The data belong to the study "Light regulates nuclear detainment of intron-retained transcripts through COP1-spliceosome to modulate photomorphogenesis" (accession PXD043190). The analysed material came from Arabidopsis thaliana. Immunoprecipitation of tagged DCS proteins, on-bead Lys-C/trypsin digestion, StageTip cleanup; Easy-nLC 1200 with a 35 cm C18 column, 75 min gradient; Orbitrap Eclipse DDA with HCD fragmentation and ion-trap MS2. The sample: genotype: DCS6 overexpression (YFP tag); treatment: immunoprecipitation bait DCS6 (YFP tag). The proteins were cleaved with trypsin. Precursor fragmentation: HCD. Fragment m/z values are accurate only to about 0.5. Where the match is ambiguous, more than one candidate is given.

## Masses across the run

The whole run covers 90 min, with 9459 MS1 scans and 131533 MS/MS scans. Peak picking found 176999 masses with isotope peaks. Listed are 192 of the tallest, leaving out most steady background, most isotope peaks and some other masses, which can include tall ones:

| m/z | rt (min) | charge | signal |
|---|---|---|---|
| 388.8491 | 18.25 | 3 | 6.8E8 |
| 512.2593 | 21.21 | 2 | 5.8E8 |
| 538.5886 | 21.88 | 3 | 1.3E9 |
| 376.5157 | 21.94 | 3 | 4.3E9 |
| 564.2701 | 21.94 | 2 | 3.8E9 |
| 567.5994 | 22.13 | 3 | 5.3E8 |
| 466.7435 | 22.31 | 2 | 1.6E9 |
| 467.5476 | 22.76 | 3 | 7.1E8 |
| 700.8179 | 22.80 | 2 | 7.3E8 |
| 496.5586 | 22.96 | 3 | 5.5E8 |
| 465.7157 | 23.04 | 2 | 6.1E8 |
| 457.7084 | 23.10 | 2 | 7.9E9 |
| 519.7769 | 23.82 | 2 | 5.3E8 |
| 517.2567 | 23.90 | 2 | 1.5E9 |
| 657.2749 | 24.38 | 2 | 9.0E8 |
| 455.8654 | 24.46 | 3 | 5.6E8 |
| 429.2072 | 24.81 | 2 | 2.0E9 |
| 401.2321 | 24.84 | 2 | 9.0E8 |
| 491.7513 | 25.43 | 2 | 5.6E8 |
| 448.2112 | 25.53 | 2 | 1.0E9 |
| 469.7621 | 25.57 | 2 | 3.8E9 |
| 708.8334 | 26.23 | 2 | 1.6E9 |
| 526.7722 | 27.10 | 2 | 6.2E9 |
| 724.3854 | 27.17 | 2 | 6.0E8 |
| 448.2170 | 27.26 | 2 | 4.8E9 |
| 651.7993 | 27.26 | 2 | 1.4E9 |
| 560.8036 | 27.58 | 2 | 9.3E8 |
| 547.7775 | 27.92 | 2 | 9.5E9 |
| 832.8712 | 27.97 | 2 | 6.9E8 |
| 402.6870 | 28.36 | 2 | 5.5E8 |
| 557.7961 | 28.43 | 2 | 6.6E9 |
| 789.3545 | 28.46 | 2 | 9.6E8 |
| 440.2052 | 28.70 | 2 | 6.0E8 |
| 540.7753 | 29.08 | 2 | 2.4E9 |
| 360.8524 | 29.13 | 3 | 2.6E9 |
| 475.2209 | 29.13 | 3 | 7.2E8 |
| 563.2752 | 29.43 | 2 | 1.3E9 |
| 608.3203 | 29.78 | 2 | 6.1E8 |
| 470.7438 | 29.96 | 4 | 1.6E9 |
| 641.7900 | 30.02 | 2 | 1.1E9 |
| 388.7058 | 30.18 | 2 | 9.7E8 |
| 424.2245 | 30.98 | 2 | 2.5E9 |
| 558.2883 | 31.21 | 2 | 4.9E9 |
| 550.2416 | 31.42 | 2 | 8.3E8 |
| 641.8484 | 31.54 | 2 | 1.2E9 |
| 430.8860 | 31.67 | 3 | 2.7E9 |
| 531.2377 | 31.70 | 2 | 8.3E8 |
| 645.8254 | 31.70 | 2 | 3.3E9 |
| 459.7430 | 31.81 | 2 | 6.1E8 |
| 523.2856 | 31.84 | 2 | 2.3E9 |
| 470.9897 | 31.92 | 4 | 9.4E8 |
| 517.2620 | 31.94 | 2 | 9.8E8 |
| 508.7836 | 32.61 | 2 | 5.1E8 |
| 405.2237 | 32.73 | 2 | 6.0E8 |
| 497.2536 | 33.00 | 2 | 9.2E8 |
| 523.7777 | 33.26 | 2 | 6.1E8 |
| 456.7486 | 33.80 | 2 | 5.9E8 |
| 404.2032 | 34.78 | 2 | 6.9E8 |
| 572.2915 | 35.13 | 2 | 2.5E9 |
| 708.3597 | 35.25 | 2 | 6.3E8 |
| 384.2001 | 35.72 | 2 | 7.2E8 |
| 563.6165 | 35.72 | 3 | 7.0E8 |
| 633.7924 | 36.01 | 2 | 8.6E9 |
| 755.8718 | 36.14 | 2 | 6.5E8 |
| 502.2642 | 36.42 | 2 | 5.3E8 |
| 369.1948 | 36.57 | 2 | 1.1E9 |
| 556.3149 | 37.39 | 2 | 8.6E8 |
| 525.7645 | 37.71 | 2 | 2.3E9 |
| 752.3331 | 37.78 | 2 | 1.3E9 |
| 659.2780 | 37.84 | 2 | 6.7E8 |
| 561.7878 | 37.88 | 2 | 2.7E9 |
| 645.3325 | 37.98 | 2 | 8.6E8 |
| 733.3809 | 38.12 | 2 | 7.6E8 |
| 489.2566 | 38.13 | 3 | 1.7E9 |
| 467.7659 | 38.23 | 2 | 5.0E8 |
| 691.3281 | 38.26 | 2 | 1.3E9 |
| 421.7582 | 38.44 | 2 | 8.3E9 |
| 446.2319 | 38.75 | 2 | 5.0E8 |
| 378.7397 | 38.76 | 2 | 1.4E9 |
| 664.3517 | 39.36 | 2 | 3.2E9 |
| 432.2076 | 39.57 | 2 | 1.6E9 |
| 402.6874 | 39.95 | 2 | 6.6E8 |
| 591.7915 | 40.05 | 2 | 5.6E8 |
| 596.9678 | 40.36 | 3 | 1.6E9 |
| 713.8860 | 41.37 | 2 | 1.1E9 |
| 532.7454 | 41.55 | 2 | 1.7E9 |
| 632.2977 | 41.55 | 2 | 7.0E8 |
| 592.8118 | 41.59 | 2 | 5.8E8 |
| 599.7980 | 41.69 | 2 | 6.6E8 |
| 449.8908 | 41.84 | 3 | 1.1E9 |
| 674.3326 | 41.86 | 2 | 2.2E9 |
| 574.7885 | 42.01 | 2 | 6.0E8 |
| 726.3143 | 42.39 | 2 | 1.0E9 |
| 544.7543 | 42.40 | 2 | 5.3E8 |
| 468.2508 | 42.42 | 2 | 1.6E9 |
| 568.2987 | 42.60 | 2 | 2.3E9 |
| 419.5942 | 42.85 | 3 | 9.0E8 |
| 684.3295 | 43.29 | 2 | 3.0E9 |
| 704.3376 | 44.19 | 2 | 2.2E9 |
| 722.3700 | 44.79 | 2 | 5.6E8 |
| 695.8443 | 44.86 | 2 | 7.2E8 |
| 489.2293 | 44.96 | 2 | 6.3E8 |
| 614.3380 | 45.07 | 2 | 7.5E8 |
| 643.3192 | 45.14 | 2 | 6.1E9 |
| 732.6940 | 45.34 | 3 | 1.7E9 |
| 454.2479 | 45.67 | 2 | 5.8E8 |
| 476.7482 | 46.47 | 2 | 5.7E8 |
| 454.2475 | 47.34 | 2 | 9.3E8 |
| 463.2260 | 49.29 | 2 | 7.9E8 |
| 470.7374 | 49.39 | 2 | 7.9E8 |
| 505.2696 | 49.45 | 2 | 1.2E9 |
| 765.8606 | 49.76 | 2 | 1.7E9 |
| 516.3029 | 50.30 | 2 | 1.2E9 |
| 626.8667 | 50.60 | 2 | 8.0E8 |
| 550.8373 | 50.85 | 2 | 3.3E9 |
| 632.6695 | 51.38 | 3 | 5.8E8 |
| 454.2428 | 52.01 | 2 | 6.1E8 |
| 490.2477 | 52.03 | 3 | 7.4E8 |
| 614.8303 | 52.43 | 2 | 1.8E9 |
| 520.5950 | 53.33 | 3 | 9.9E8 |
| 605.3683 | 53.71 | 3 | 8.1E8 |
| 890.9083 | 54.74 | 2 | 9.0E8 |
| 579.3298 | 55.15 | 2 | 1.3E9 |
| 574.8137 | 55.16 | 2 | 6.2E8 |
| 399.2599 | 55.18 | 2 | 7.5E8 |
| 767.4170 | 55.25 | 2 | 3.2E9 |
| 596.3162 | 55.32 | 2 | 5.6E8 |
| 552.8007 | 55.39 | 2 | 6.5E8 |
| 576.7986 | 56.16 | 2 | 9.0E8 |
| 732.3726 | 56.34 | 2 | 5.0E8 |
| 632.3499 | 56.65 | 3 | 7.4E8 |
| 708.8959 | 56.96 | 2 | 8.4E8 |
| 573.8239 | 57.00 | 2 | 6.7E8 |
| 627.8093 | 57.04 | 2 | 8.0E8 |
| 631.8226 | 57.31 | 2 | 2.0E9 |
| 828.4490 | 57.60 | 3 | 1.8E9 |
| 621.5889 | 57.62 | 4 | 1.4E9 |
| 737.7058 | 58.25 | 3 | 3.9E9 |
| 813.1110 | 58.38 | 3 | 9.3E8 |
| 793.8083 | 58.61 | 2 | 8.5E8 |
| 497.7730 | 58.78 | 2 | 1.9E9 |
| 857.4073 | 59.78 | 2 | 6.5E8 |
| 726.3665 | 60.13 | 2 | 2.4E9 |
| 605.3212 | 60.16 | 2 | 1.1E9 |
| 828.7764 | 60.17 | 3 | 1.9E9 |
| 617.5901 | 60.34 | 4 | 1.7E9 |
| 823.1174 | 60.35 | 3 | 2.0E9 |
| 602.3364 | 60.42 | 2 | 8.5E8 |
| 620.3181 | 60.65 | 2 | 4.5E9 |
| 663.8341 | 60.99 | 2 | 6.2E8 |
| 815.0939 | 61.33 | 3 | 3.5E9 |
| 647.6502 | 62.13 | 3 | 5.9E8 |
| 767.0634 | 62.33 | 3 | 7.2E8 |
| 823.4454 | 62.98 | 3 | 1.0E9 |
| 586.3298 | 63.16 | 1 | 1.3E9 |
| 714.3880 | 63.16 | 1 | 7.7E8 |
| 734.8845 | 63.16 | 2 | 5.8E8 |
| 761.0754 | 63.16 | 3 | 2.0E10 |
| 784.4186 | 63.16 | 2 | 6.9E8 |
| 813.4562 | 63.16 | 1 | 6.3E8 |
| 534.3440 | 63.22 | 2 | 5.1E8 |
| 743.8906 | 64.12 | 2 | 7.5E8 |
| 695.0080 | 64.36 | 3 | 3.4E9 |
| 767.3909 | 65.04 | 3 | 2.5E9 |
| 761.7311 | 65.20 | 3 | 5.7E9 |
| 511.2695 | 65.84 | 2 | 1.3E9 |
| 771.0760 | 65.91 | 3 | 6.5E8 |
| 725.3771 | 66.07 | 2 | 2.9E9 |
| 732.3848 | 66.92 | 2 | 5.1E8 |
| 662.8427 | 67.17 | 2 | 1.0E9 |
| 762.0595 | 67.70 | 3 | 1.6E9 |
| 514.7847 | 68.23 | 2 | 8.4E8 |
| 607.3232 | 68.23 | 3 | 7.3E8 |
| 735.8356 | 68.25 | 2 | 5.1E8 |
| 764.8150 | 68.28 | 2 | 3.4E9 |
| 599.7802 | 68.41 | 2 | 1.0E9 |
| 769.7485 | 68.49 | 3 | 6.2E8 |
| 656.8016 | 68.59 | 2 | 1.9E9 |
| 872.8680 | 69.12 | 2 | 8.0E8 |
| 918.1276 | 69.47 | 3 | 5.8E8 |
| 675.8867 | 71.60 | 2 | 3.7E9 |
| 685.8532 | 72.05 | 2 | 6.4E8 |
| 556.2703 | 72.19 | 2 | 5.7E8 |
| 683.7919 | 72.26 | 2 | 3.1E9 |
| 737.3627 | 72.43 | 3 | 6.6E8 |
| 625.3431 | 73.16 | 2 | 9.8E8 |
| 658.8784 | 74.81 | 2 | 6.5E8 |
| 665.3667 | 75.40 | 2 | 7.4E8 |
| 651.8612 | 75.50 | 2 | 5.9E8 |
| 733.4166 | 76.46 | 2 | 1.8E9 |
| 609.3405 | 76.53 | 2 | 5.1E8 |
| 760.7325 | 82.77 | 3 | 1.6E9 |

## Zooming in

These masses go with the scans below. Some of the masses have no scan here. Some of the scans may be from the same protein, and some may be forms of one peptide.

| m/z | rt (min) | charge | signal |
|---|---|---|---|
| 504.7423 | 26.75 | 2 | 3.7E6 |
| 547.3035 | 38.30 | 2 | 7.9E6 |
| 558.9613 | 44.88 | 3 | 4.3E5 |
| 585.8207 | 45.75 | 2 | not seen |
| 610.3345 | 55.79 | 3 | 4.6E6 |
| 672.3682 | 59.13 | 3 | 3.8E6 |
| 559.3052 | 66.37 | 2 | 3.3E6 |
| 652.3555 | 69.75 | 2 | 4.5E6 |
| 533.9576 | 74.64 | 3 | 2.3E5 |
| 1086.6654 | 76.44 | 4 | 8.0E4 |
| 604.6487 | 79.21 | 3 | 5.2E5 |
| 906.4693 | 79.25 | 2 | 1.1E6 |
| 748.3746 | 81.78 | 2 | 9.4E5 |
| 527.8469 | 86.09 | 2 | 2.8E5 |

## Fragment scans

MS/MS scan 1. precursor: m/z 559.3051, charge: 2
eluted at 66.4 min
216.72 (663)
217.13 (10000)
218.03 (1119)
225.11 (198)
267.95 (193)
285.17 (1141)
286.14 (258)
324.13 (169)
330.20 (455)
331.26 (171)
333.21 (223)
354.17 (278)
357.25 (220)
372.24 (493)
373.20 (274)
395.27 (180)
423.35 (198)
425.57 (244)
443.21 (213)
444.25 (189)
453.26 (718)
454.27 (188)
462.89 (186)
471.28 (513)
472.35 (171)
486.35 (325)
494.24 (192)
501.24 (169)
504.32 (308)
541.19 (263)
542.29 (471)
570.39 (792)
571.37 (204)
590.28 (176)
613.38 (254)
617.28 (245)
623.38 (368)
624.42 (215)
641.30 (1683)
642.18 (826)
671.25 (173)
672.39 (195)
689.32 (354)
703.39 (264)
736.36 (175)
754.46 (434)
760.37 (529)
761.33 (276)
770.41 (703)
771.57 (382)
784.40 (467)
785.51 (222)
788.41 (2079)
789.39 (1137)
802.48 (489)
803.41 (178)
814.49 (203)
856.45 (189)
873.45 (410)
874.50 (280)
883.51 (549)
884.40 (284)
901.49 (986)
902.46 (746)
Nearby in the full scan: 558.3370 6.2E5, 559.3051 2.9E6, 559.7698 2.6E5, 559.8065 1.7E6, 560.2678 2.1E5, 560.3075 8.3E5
Annotation:
217.13  y2
330.20  y3
285.17  b2
372.24  b3
471.28  b4
570.39  b5
641.30  b6
788.41  b7
901.49  b8
354.17  b3-H2O
453.26  b4-H2O
623.38  b6-H2O
770.41  b7-H2O
883.51  b8-H2O
443.21  a4
542.29  a5
613.38  a6
760.37  a7
454.27  b4-H2O isotope
472.35  b4 isotope
571.37  b5 isotope
642.18  b6 isotope
771.57  b7-H2O isotope
789.39  b7 isotope
884.40  b8-H2O isotope
Call: FHSVVAFLPT
Assignment confidence: 99%
From: ATP synthase subunit gamma, mitochondrial (ATPC, Q96250)

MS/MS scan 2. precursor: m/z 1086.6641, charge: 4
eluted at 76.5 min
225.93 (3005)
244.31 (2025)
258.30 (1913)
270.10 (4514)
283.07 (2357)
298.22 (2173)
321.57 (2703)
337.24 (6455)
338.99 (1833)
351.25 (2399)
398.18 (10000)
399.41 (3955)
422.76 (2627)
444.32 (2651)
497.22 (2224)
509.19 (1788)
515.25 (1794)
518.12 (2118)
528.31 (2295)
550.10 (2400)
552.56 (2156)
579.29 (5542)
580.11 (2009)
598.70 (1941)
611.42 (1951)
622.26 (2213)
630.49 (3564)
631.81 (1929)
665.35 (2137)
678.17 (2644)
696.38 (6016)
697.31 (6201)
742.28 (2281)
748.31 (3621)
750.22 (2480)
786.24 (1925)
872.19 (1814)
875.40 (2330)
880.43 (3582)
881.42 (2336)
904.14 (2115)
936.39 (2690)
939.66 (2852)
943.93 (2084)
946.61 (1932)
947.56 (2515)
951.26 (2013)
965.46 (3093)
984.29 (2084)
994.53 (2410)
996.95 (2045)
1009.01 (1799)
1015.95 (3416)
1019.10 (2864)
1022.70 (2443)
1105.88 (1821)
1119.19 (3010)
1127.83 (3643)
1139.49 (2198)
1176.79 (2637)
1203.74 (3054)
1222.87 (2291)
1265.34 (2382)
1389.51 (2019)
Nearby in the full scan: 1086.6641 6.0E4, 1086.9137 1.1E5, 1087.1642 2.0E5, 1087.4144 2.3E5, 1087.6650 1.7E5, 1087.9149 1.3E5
Annotation: none
Call: none found

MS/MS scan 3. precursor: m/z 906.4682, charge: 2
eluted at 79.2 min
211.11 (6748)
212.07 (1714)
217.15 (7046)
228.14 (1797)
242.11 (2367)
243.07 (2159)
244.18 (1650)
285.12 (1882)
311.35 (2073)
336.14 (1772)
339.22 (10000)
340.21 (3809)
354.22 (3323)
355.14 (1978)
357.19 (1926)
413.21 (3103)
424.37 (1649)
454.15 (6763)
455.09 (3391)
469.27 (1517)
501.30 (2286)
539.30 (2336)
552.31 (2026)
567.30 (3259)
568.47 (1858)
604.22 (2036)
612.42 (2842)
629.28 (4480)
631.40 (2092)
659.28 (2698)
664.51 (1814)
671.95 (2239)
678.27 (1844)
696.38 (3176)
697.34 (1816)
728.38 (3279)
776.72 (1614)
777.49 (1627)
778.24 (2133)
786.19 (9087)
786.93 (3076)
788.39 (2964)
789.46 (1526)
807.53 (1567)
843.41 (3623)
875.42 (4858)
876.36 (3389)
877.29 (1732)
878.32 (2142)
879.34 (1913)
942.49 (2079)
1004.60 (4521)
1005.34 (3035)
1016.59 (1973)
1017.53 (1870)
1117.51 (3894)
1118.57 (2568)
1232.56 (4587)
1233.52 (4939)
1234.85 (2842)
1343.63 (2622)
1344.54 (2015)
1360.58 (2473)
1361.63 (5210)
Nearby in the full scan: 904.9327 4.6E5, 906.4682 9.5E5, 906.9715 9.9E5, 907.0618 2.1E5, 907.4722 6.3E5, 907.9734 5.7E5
Annotation:
217.15  y2
354.22  y3
501.30  y4
629.28  y5
728.38  y6
875.42  y7
1004.60  y8
1117.51  y9
1232.56  y10
1360.58  y11
786.19  y13 2+
242.11  b3
339.22  b4
336.14  y3-H2O
1343.63  y11-NH3
671.95  y11-H2O 2+
678.27  b7-NH3
424.37  a5
552.31  a6
876.36  y7 isotope
1118.57  y9 isotope
1344.54  y11-NH3 isotope
Call: AGLPLQDLEFVQFHPT
Assignment confidence: 99%
From: Succinate dehydrogenase [ubiquinone] flavoprotein subunit 1, mitochondrial (SDH1-1, O82663) (or a close relative)

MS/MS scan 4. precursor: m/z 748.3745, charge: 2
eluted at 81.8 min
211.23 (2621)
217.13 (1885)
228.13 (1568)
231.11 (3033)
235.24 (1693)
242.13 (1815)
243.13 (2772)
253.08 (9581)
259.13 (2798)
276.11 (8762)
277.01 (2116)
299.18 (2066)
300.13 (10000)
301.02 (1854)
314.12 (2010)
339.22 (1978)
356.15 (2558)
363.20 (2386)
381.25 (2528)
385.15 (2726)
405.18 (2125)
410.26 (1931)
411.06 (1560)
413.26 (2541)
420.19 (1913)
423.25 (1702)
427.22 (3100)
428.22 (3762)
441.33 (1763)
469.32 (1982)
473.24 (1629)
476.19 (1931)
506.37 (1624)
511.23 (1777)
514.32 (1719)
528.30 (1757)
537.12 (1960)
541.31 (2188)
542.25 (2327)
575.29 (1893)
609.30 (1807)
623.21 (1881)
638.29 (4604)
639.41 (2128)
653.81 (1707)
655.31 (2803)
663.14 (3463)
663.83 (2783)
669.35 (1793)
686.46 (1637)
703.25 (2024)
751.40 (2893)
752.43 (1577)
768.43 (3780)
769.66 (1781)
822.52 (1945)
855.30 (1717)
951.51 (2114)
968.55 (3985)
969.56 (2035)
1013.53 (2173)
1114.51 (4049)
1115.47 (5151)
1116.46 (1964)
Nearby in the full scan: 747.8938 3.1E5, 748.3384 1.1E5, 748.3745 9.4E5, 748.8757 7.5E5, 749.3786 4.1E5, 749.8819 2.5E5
Annotation:
253.08  y2
381.25  y3
528.30  y4
300.13  b3
413.26  b4
541.31  b5
655.31  b6
768.43  b7
968.55  b9
1115.47  b10
363.20  y3-H2O
511.23  y4-NH3
638.29  b6-NH3
751.40  b7-NH3
822.52  b8-NH3
951.51  b9-NH3
385.15  a4
639.41  b6-NH3 isotope
752.43  b7-NH3 isotope
969.56  b9 isotope
1116.46  b10 isotope
Call: GEILQNLAEFQFS
Assignment confidence: 99%
From: ATP synthase subunit gamma, mitochondrial (ATPC, Q96250)

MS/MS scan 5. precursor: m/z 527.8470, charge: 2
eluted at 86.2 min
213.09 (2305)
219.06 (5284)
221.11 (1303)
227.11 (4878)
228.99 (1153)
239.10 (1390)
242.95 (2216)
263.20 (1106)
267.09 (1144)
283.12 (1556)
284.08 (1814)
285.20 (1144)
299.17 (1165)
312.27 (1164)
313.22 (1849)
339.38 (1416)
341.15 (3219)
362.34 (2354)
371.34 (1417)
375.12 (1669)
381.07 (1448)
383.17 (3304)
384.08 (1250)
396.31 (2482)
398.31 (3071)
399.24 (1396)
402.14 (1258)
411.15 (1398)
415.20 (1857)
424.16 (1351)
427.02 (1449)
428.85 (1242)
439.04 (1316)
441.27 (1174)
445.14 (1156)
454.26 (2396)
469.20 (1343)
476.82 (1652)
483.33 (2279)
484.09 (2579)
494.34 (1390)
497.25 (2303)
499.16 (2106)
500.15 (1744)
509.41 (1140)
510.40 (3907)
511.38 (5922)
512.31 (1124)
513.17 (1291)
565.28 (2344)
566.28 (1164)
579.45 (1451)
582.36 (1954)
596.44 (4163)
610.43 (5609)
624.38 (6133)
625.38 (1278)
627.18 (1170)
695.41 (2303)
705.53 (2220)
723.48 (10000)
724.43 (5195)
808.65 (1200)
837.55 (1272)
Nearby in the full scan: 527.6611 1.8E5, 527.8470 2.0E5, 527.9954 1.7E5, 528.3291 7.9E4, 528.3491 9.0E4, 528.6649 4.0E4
Annotation:
219.06  y2
227.11  b2
284.08  b3
341.15  b4
454.26  b5
511.38  b6
624.38  b7
723.48  b8
313.22  a4
512.31  b6 isotope
625.38  b7 isotope
724.43  b8 isotope
Call: ILGGIGIVILS
Assignment confidence: 99%
From: Small ribosomal subunit protein uS8c (rps8, P56801)

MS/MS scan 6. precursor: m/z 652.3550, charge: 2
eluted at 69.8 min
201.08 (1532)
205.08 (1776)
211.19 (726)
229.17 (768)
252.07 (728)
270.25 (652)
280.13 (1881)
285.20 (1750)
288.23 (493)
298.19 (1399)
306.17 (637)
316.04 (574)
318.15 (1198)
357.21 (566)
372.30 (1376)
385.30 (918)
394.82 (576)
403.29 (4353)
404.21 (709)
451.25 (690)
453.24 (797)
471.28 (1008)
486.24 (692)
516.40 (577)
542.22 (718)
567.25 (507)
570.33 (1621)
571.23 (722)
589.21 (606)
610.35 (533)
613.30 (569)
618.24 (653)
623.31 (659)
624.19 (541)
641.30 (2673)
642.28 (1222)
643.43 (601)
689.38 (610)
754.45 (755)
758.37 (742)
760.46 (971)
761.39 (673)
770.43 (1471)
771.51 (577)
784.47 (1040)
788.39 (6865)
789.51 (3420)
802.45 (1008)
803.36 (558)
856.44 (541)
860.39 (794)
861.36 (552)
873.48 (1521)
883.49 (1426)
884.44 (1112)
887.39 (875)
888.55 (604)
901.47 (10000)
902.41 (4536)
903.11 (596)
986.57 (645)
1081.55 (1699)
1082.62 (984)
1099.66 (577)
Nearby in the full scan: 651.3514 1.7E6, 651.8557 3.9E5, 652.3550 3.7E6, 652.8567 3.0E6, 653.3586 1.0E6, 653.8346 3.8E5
Against scan 1, the neutral mass is about 186.10 Da heavier. Recurring here: that scan's b2, b3, b4, b5, b6, b7 and b8. Moved by the same mass: scan 1's y2 to 403.29 (y4 here), y3 to 516.40 (y5 here).
Annotation:
205.08  y2
306.17  y3
403.29  y4
516.40  y5
285.20  b2
372.30  b3
471.28  b4
570.33  b5
641.30  b6
788.39  b7
901.47  b8
1099.66  b10
288.23  y3-H2O
385.30  y4-H2O
453.24  b4-H2O
623.31  b6-H2O
770.43  b7-H2O
883.49  b8-H2O
1081.55  b10-H2O
760.46  a7
873.48  a8
404.21  y4 isotope
571.23  b5 isotope
642.28  b6 isotope
771.51  b7-H2O isotope
789.51  b7 isotope
902.41  b8 isotope
1082.62  b10-H2O isotope
Call: FHSVVAFLPTVS
Assignment confidence: 99%
From: ATP synthase subunit gamma, mitochondrial (ATPC, Q96250)

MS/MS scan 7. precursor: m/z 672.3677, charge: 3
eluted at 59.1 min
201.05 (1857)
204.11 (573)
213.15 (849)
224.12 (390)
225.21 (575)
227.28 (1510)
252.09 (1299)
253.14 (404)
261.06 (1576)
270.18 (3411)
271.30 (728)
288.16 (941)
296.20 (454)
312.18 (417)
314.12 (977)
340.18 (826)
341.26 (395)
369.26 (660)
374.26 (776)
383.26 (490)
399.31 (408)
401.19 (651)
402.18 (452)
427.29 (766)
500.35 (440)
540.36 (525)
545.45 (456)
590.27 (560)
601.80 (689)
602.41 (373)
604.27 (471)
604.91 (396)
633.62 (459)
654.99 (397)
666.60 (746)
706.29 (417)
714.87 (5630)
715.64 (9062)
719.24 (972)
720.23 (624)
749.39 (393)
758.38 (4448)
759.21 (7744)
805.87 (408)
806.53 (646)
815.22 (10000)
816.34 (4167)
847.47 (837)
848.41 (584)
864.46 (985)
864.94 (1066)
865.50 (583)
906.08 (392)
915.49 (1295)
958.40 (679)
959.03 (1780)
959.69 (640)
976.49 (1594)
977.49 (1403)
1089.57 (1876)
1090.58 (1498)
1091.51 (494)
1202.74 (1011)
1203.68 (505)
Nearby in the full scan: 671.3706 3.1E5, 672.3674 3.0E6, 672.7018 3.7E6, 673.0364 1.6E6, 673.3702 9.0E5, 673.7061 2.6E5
Annotation:
204.11  y2
261.06  y3
374.26  y4
252.09  y5 2+
590.27  y6
719.24  y7
847.47  y8
976.49  y9
1089.57  y10
545.45  y10 2+
1202.74  y11
601.80  y11 2+
714.87  y13 2+
758.38  y14 2+
815.22  y15 2+
864.94  y16 2+
915.49  y17 2+
288.16  b3
500.35  b5
749.39  y14-H2O 2+
270.18  b3-H2O
369.26  b4-H2O
848.41  y8 isotope
1090.58  y10 isotope
1203.68  y11 isotope
Call: VSTVLSPEIIEKESEIGGK
Assignment confidence: 99%
From: ATP synthase subunit gamma, mitochondrial (ATPC, Q96250)

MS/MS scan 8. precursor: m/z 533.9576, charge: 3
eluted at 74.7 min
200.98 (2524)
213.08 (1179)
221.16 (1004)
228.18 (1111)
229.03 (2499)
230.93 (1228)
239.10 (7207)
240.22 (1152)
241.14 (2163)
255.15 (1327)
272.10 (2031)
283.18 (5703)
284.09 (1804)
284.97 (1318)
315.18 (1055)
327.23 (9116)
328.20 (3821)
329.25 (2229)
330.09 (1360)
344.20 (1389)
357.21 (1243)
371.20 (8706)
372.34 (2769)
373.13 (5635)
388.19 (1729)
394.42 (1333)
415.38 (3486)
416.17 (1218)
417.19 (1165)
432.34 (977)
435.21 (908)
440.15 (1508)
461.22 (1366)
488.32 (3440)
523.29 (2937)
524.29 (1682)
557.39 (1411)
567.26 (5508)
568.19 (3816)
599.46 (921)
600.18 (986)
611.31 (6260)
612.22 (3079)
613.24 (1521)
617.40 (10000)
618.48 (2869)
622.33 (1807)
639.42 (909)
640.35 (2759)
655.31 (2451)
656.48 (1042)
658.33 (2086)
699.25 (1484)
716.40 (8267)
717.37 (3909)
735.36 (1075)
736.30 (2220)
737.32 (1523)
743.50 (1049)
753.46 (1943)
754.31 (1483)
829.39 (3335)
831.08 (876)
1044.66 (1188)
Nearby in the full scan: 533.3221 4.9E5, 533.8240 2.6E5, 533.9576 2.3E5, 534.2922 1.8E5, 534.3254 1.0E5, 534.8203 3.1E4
Annotation:
272.10  y2
373.13  y3
488.32  y4
617.40  y5
716.40  y6
829.39  y7
415.38  y7 2+
200.98  b2
315.18  b3
557.39  b5
658.33  b6
255.15  y2-NH3
640.35  b6-H2O
618.48  y5 isotope
717.37  y6 isotope
Call: SLNLETLLVEDTPR
Assignment confidence: 99%
From: Small nuclear ribonucleoprotein SmD1a (SMD1A, Q9SSF1) (or a close relative)

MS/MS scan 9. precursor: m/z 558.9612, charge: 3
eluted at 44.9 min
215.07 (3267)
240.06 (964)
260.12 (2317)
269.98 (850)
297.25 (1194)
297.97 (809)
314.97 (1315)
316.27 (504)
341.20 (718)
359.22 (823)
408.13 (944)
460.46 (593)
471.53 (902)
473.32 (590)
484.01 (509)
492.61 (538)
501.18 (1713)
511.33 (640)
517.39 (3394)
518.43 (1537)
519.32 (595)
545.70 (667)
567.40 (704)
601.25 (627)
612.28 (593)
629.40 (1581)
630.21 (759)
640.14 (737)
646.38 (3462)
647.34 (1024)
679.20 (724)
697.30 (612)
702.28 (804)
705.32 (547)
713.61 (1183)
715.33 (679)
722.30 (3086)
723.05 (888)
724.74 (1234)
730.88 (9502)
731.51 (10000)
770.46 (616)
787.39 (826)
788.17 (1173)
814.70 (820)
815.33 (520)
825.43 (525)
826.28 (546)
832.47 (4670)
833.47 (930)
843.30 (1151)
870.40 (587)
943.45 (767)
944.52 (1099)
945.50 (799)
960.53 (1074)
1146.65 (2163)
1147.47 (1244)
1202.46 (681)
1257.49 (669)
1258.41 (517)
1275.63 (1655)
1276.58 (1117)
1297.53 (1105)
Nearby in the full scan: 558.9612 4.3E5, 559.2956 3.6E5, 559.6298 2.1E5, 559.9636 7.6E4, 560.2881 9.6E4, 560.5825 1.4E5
Annotation:
260.12  y2
359.22  y3
460.46  y4
517.39  y5
646.38  y6
832.47  y7
960.53  y8
1146.65  y10
1275.63  y11
702.28  y12 2+
730.88  y13 2+
787.39  y14 2+
215.07  b2
715.33  b7
843.30  b8
341.20  y3-H2O
943.45  y8-NH3
511.33  b5-H2O
697.30  b7-H2O
825.43  b8-H2O
629.40  y6-NH3 or y11-H2O 2+
518.43  y5 isotope
647.34  y6 isotope
833.47  y7 isotope
1147.47  y10 isotope
1276.58  y11 isotope
Call: TIGKEGEQWEGTVLK
Assignment confidence: 99%
From: Protein transport protein SEC13 homolog A (SEC13A, Q9SRI1)

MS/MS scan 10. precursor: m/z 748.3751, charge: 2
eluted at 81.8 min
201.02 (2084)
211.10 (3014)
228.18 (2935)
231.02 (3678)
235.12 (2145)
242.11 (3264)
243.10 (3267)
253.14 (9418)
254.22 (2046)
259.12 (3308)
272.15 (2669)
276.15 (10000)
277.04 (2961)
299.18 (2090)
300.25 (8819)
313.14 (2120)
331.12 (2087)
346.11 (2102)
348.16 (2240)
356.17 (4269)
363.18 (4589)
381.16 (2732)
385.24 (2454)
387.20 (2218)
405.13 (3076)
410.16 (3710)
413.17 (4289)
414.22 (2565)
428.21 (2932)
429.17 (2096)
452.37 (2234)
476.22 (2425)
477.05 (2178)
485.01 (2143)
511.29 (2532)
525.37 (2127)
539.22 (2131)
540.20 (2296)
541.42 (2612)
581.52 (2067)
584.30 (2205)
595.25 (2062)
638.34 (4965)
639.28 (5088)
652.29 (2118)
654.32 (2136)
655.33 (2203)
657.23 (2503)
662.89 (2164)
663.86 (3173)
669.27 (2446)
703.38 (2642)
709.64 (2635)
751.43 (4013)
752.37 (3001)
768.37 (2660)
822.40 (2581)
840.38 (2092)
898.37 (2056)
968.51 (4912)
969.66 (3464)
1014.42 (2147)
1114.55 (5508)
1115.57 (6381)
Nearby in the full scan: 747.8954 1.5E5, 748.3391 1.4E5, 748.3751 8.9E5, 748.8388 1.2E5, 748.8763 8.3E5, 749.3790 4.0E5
Same precursor as scan 4 and at about the same time. The peaks in common include scan 4's b4, b5, b6, b7, b9, b10, y2 and y3.
Annotation:
253.14  y2
381.16  y3
657.23  y5
300.25  b3
413.17  b4
541.42  b5
655.33  b6
768.37  b7
968.51  b9
1115.57  b10
235.12  y2-H2O
638.34  b6-NH3
751.43  b7-NH3
822.40  b8-NH3
272.15  a3
385.24  a4
969.66  b9 isotope
Call: GEILQNLAEFQFS
Assignment confidence: 99%
From: ATP synthase subunit gamma, mitochondrial (ATPC, Q96250)

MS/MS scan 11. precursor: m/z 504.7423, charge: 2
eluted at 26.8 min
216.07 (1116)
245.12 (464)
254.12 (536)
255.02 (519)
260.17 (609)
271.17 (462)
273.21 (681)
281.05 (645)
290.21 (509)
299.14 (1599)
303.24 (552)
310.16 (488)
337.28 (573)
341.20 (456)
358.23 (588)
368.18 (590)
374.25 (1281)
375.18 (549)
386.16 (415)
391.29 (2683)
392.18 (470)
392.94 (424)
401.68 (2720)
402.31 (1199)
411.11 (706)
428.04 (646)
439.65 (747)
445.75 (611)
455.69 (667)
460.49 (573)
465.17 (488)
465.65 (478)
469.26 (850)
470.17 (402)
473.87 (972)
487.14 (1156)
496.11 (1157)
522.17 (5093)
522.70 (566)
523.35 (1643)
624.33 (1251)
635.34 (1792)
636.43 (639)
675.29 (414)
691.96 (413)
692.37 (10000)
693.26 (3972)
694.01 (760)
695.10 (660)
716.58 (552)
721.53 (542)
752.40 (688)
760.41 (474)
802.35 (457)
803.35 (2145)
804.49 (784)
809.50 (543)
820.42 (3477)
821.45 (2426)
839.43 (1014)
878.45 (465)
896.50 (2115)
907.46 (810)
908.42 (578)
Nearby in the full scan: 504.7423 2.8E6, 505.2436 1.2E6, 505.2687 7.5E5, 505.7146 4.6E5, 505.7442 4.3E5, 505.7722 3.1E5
Annotation:
290.21  y2
391.29  y3
522.17  y4
635.34  y5
692.37  y6
820.42  y7
907.46  y8
374.25  b4
487.14  b5
273.21  y2-NH3
675.29  y6-NH3
802.35  y7-H2O
803.35  y7-NH3
401.68  y7-H2O 2+
299.14  b3-H2O
469.26  b5-H2O
392.18  y3 isotope
636.43  y5 isotope
693.26  y6 isotope
804.49  y7-NH3 isotope
908.42  y8 isotope
Call: TSQGIMTDR
Assignment confidence: 99%
From: Small ribosomal subunit protein uS8c (rps8, P56801)

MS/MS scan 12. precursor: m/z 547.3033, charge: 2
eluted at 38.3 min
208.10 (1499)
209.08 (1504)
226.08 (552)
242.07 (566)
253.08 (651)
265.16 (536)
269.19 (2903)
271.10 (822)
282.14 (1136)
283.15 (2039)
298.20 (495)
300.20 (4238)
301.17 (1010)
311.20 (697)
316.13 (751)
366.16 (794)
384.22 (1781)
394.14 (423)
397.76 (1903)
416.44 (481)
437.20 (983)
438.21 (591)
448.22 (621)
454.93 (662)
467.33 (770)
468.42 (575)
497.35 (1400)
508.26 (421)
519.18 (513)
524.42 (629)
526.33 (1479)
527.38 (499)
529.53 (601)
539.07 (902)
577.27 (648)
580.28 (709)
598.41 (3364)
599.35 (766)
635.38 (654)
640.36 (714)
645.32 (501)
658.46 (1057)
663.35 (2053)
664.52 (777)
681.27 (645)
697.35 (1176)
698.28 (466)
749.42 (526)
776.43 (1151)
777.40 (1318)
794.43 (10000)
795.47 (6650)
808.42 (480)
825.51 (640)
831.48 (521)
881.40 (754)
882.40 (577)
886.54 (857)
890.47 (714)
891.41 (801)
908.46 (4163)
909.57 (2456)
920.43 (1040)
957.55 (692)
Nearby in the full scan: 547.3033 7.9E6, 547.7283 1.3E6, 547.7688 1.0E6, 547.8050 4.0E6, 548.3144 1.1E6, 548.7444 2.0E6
Annotation:
269.19  y2
384.22  y3
497.35  y4
598.41  y5
697.35  y6
794.43  y7
397.76  y7 2+
908.46  y8
300.20  b3
825.51  b8
366.16  y3-H2O
776.43  y7-H2O
890.47  y8-H2O
891.41  y8-NH3
282.14  b3-H2O
283.15  b3-NH3
808.42  b8-NH3
599.35  y5 isotope
698.28  y6 isotope
795.47  y7 isotope
909.57  y8 isotope
Call: GKNPVTLDHL
Assignment confidence: 99%
From: Small nuclear ribonucleoprotein SmD1a (SMD1A, Q9SSF1) (or a close relative)

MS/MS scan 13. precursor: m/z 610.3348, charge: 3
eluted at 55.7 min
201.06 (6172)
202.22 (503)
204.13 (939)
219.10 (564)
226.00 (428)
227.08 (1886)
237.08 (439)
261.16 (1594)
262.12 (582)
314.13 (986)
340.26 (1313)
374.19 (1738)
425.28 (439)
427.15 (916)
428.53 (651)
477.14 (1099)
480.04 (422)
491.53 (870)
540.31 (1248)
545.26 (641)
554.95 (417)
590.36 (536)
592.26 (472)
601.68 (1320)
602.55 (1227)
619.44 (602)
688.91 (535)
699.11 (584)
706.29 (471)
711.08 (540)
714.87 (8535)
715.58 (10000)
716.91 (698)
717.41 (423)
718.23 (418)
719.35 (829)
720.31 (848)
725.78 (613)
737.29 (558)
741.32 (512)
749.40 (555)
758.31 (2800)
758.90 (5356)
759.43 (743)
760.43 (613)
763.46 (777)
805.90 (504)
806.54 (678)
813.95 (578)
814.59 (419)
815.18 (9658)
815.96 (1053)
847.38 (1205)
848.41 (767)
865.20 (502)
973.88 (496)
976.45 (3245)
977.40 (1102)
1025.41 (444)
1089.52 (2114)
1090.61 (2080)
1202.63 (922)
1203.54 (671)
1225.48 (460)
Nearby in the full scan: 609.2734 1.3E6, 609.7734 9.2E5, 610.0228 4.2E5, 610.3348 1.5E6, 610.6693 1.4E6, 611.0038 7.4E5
Relative to scan 7, the neutral mass is about 186.10 Da lighter. Recurring here: scan 7's y8, y9, y10, y10 2+, y11, y11 2+, y13 2+ and y15 2+. Moved by the same mass: scan 7's b5 to 314.13 (b3 here).
Annotation:
204.13  y2
261.16  y3
374.19  y4
590.36  y6
719.35  y7
847.38  y8
976.45  y9
1089.52  y10
545.26  y10 2+
1202.63  y11
601.68  y11 2+
714.87  y13 2+
477.14  y13 3+
758.90  y14 2+
815.18  y15 2+
201.06  b2
314.13  b3
427.15  b8 2+
749.40  y14-H2O 2+
805.90  y15-H2O 2+
848.41  y8 isotope
977.40  y9 isotope
1203.54  y11 isotope
Call: TVLSPEIIEKESEIGGK
Assignment confidence: 99%
From: ATP synthase subunit gamma, mitochondrial (ATPC, Q96250)

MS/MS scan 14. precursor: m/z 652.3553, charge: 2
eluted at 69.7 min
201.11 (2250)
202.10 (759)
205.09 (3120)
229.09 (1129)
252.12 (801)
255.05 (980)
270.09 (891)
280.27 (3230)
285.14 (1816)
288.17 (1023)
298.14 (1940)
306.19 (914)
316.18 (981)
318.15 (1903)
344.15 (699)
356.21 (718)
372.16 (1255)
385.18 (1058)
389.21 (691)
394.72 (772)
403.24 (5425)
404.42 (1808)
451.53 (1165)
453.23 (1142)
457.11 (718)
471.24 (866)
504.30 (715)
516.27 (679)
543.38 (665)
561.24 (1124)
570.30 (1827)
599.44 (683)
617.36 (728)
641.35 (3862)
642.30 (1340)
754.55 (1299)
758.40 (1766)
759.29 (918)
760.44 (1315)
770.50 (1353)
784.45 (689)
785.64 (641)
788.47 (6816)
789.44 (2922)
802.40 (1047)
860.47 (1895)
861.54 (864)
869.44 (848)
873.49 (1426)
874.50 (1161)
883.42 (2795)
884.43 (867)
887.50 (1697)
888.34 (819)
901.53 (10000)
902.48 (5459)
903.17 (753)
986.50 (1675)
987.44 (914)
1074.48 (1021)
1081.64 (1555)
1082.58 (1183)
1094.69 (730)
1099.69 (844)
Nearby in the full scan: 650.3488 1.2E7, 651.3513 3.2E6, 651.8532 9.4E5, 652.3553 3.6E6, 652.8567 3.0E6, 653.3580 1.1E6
The same precursor as scan 6 and at about the same time. Shared peaks include that scan's b6, b7, b8, b10, y2, y3, y4 and y5.
Annotation:
205.09  y2
306.19  y3
403.24  y4
516.27  y5
285.14  b2
372.16  b3
471.24  b4
570.30  b5
641.35  b6
788.47  b7
394.72  b7 2+
901.53  b8
1099.69  b10
288.17  y3-H2O
385.18  y4-H2O
453.23  b4-H2O
770.50  b7-H2O
883.42  b8-H2O
1081.64  b10-H2O
344.15  a3
760.44  a7
873.49  a8
404.42  y4 isotope
642.30  b6 isotope
789.44  b7 isotope
884.43  b8-H2O isotope
902.48  b8 isotope
1082.58  b10-H2O isotope
Call: FHSVVAFLPTVS
Assignment confidence: 99%
From: ATP synthase subunit gamma, mitochondrial (ATPC, Q96250)

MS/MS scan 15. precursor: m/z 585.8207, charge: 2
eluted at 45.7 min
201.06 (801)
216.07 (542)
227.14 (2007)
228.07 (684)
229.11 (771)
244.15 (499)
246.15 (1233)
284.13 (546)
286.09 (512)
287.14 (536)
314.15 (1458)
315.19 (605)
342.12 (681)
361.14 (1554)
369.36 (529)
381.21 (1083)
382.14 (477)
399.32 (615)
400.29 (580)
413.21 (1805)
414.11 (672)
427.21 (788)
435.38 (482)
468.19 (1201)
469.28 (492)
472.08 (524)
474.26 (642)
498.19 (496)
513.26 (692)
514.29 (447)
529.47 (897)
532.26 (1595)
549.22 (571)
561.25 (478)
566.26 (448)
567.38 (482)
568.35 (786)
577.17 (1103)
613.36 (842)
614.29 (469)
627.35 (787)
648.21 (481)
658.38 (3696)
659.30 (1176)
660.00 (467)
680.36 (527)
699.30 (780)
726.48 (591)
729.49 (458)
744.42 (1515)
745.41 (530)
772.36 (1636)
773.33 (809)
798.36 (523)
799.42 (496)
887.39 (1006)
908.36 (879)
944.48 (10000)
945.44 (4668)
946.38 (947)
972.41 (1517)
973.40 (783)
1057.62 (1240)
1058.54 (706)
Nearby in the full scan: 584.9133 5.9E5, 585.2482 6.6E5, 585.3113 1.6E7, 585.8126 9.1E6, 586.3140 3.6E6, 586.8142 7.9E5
Annotation:
246.15  y2
361.14  y3
474.26  y4
561.25  y5
658.38  y6
772.36  y7
887.39  y8
944.48  y9
1057.62  y10
529.47  y10 2+
227.14  b2
284.13  b3
399.32  b4
513.26  b5
229.11  y2-NH3
381.21  b4-H2O
680.36  b7-NH3
908.36  b9-NH3
659.30  y6 isotope
773.33  y7 isotope
945.44  y9 isotope
1058.54  y10 isotope
Call: LLGDNPSIDVK
Assignment confidence: 99%
From: ATP synthase subunit gamma, mitochondrial (ATPC, Q96250)

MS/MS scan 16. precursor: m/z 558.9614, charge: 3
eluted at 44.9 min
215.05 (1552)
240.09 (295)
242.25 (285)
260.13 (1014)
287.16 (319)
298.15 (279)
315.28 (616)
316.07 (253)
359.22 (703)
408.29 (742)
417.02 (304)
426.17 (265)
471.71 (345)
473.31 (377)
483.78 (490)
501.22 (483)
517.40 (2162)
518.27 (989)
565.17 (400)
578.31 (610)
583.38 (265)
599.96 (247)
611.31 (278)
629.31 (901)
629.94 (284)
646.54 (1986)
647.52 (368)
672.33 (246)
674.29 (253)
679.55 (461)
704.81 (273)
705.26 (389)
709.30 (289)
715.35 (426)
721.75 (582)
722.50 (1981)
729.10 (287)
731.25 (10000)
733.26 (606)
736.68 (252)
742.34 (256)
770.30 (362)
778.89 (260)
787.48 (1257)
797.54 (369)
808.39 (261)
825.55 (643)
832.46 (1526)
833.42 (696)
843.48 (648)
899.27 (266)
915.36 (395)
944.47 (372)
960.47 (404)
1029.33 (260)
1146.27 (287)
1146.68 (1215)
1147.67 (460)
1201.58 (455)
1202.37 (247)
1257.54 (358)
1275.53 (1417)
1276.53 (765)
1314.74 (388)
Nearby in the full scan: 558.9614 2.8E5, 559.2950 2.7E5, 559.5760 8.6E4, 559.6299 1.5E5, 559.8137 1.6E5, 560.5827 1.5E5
The same precursor as scan 9 and at about the same time. The peaks in common include scan 9's y5, y6, y7, y8, y10, y11, y13 2+ and y14 2+.
Annotation:
260.13  y2
359.22  y3
517.40  y5
646.54  y6
832.46  y7
417.02  y7 2+
960.47  y8
1146.68  y10
1275.53  y11
731.25  y13 2+
787.48  y14 2+
215.05  b2
715.35  b7
843.48  b8
242.25  y2-H2O
629.31  y6-NH3 or y11-H2O 2+
518.27  y5 isotope
647.52  y6 isotope
833.42  y7 isotope
1147.67  y10 isotope
1276.53  y11 isotope
Call: TIGKEGEQWEGTVLK
Assignment confidence: 99%
From: Protein transport protein SEC13 homolog A (SEC13A, Q9SRI1)

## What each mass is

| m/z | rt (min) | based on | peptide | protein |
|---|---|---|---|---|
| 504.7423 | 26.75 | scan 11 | TSQGIMTDR | rps8 |
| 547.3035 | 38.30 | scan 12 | GKNPVTLDHL | SMD1A (or a close relative) |
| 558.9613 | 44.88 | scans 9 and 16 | TIGKEGEQWEGTVLK | SEC13A |
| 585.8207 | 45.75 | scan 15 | LLGDNPSIDVK | ATPC |
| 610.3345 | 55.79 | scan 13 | TVLSPEIIEKESEIGGK | ATPC |
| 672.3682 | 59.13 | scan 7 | VSTVLSPEIIEKESEIGGK | ATPC |
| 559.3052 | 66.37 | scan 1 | FHSVVAFLPT | ATPC |
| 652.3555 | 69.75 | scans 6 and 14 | FHSVVAFLPTVS | ATPC |
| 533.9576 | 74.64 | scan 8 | SLNLETLLVEDTPR | SMD1A (or a close relative) |
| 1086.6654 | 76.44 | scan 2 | unknown | - |
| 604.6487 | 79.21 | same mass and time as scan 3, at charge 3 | AGLPLQDLEFVQFHPT | SDH1-1 (or a close relative) |
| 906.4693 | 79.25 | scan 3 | AGLPLQDLEFVQFHPT | SDH1-1 (or a close relative) |
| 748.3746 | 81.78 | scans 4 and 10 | GEILQNLAEFQFS | ATPC |
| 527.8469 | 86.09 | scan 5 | ILGGIGIVILS | rps8 |

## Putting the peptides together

- Scans 1, 4, 6, 7, 10, 13, 14 and 15: 6 peptides of ATP synthase subunit gamma, mitochondrial (ATPC, Q96250). These scans cover residues 93-103, 203-231 and 247-259 of its 325 residues.
- Scans 5 and 11: 2 peptides of Small ribosomal subunit protein uS8c (rps8, P56801). These scans cover residues 99-118 of its 134 residues.
- Scans 8 and 12: 2 peptides of Small nuclear ribonucleoprotein SmD1a (SMD1A, Q9SSF1). These scans cover residues 49-58 and 73-86 of its 114 residues. Each could also come from a close relative.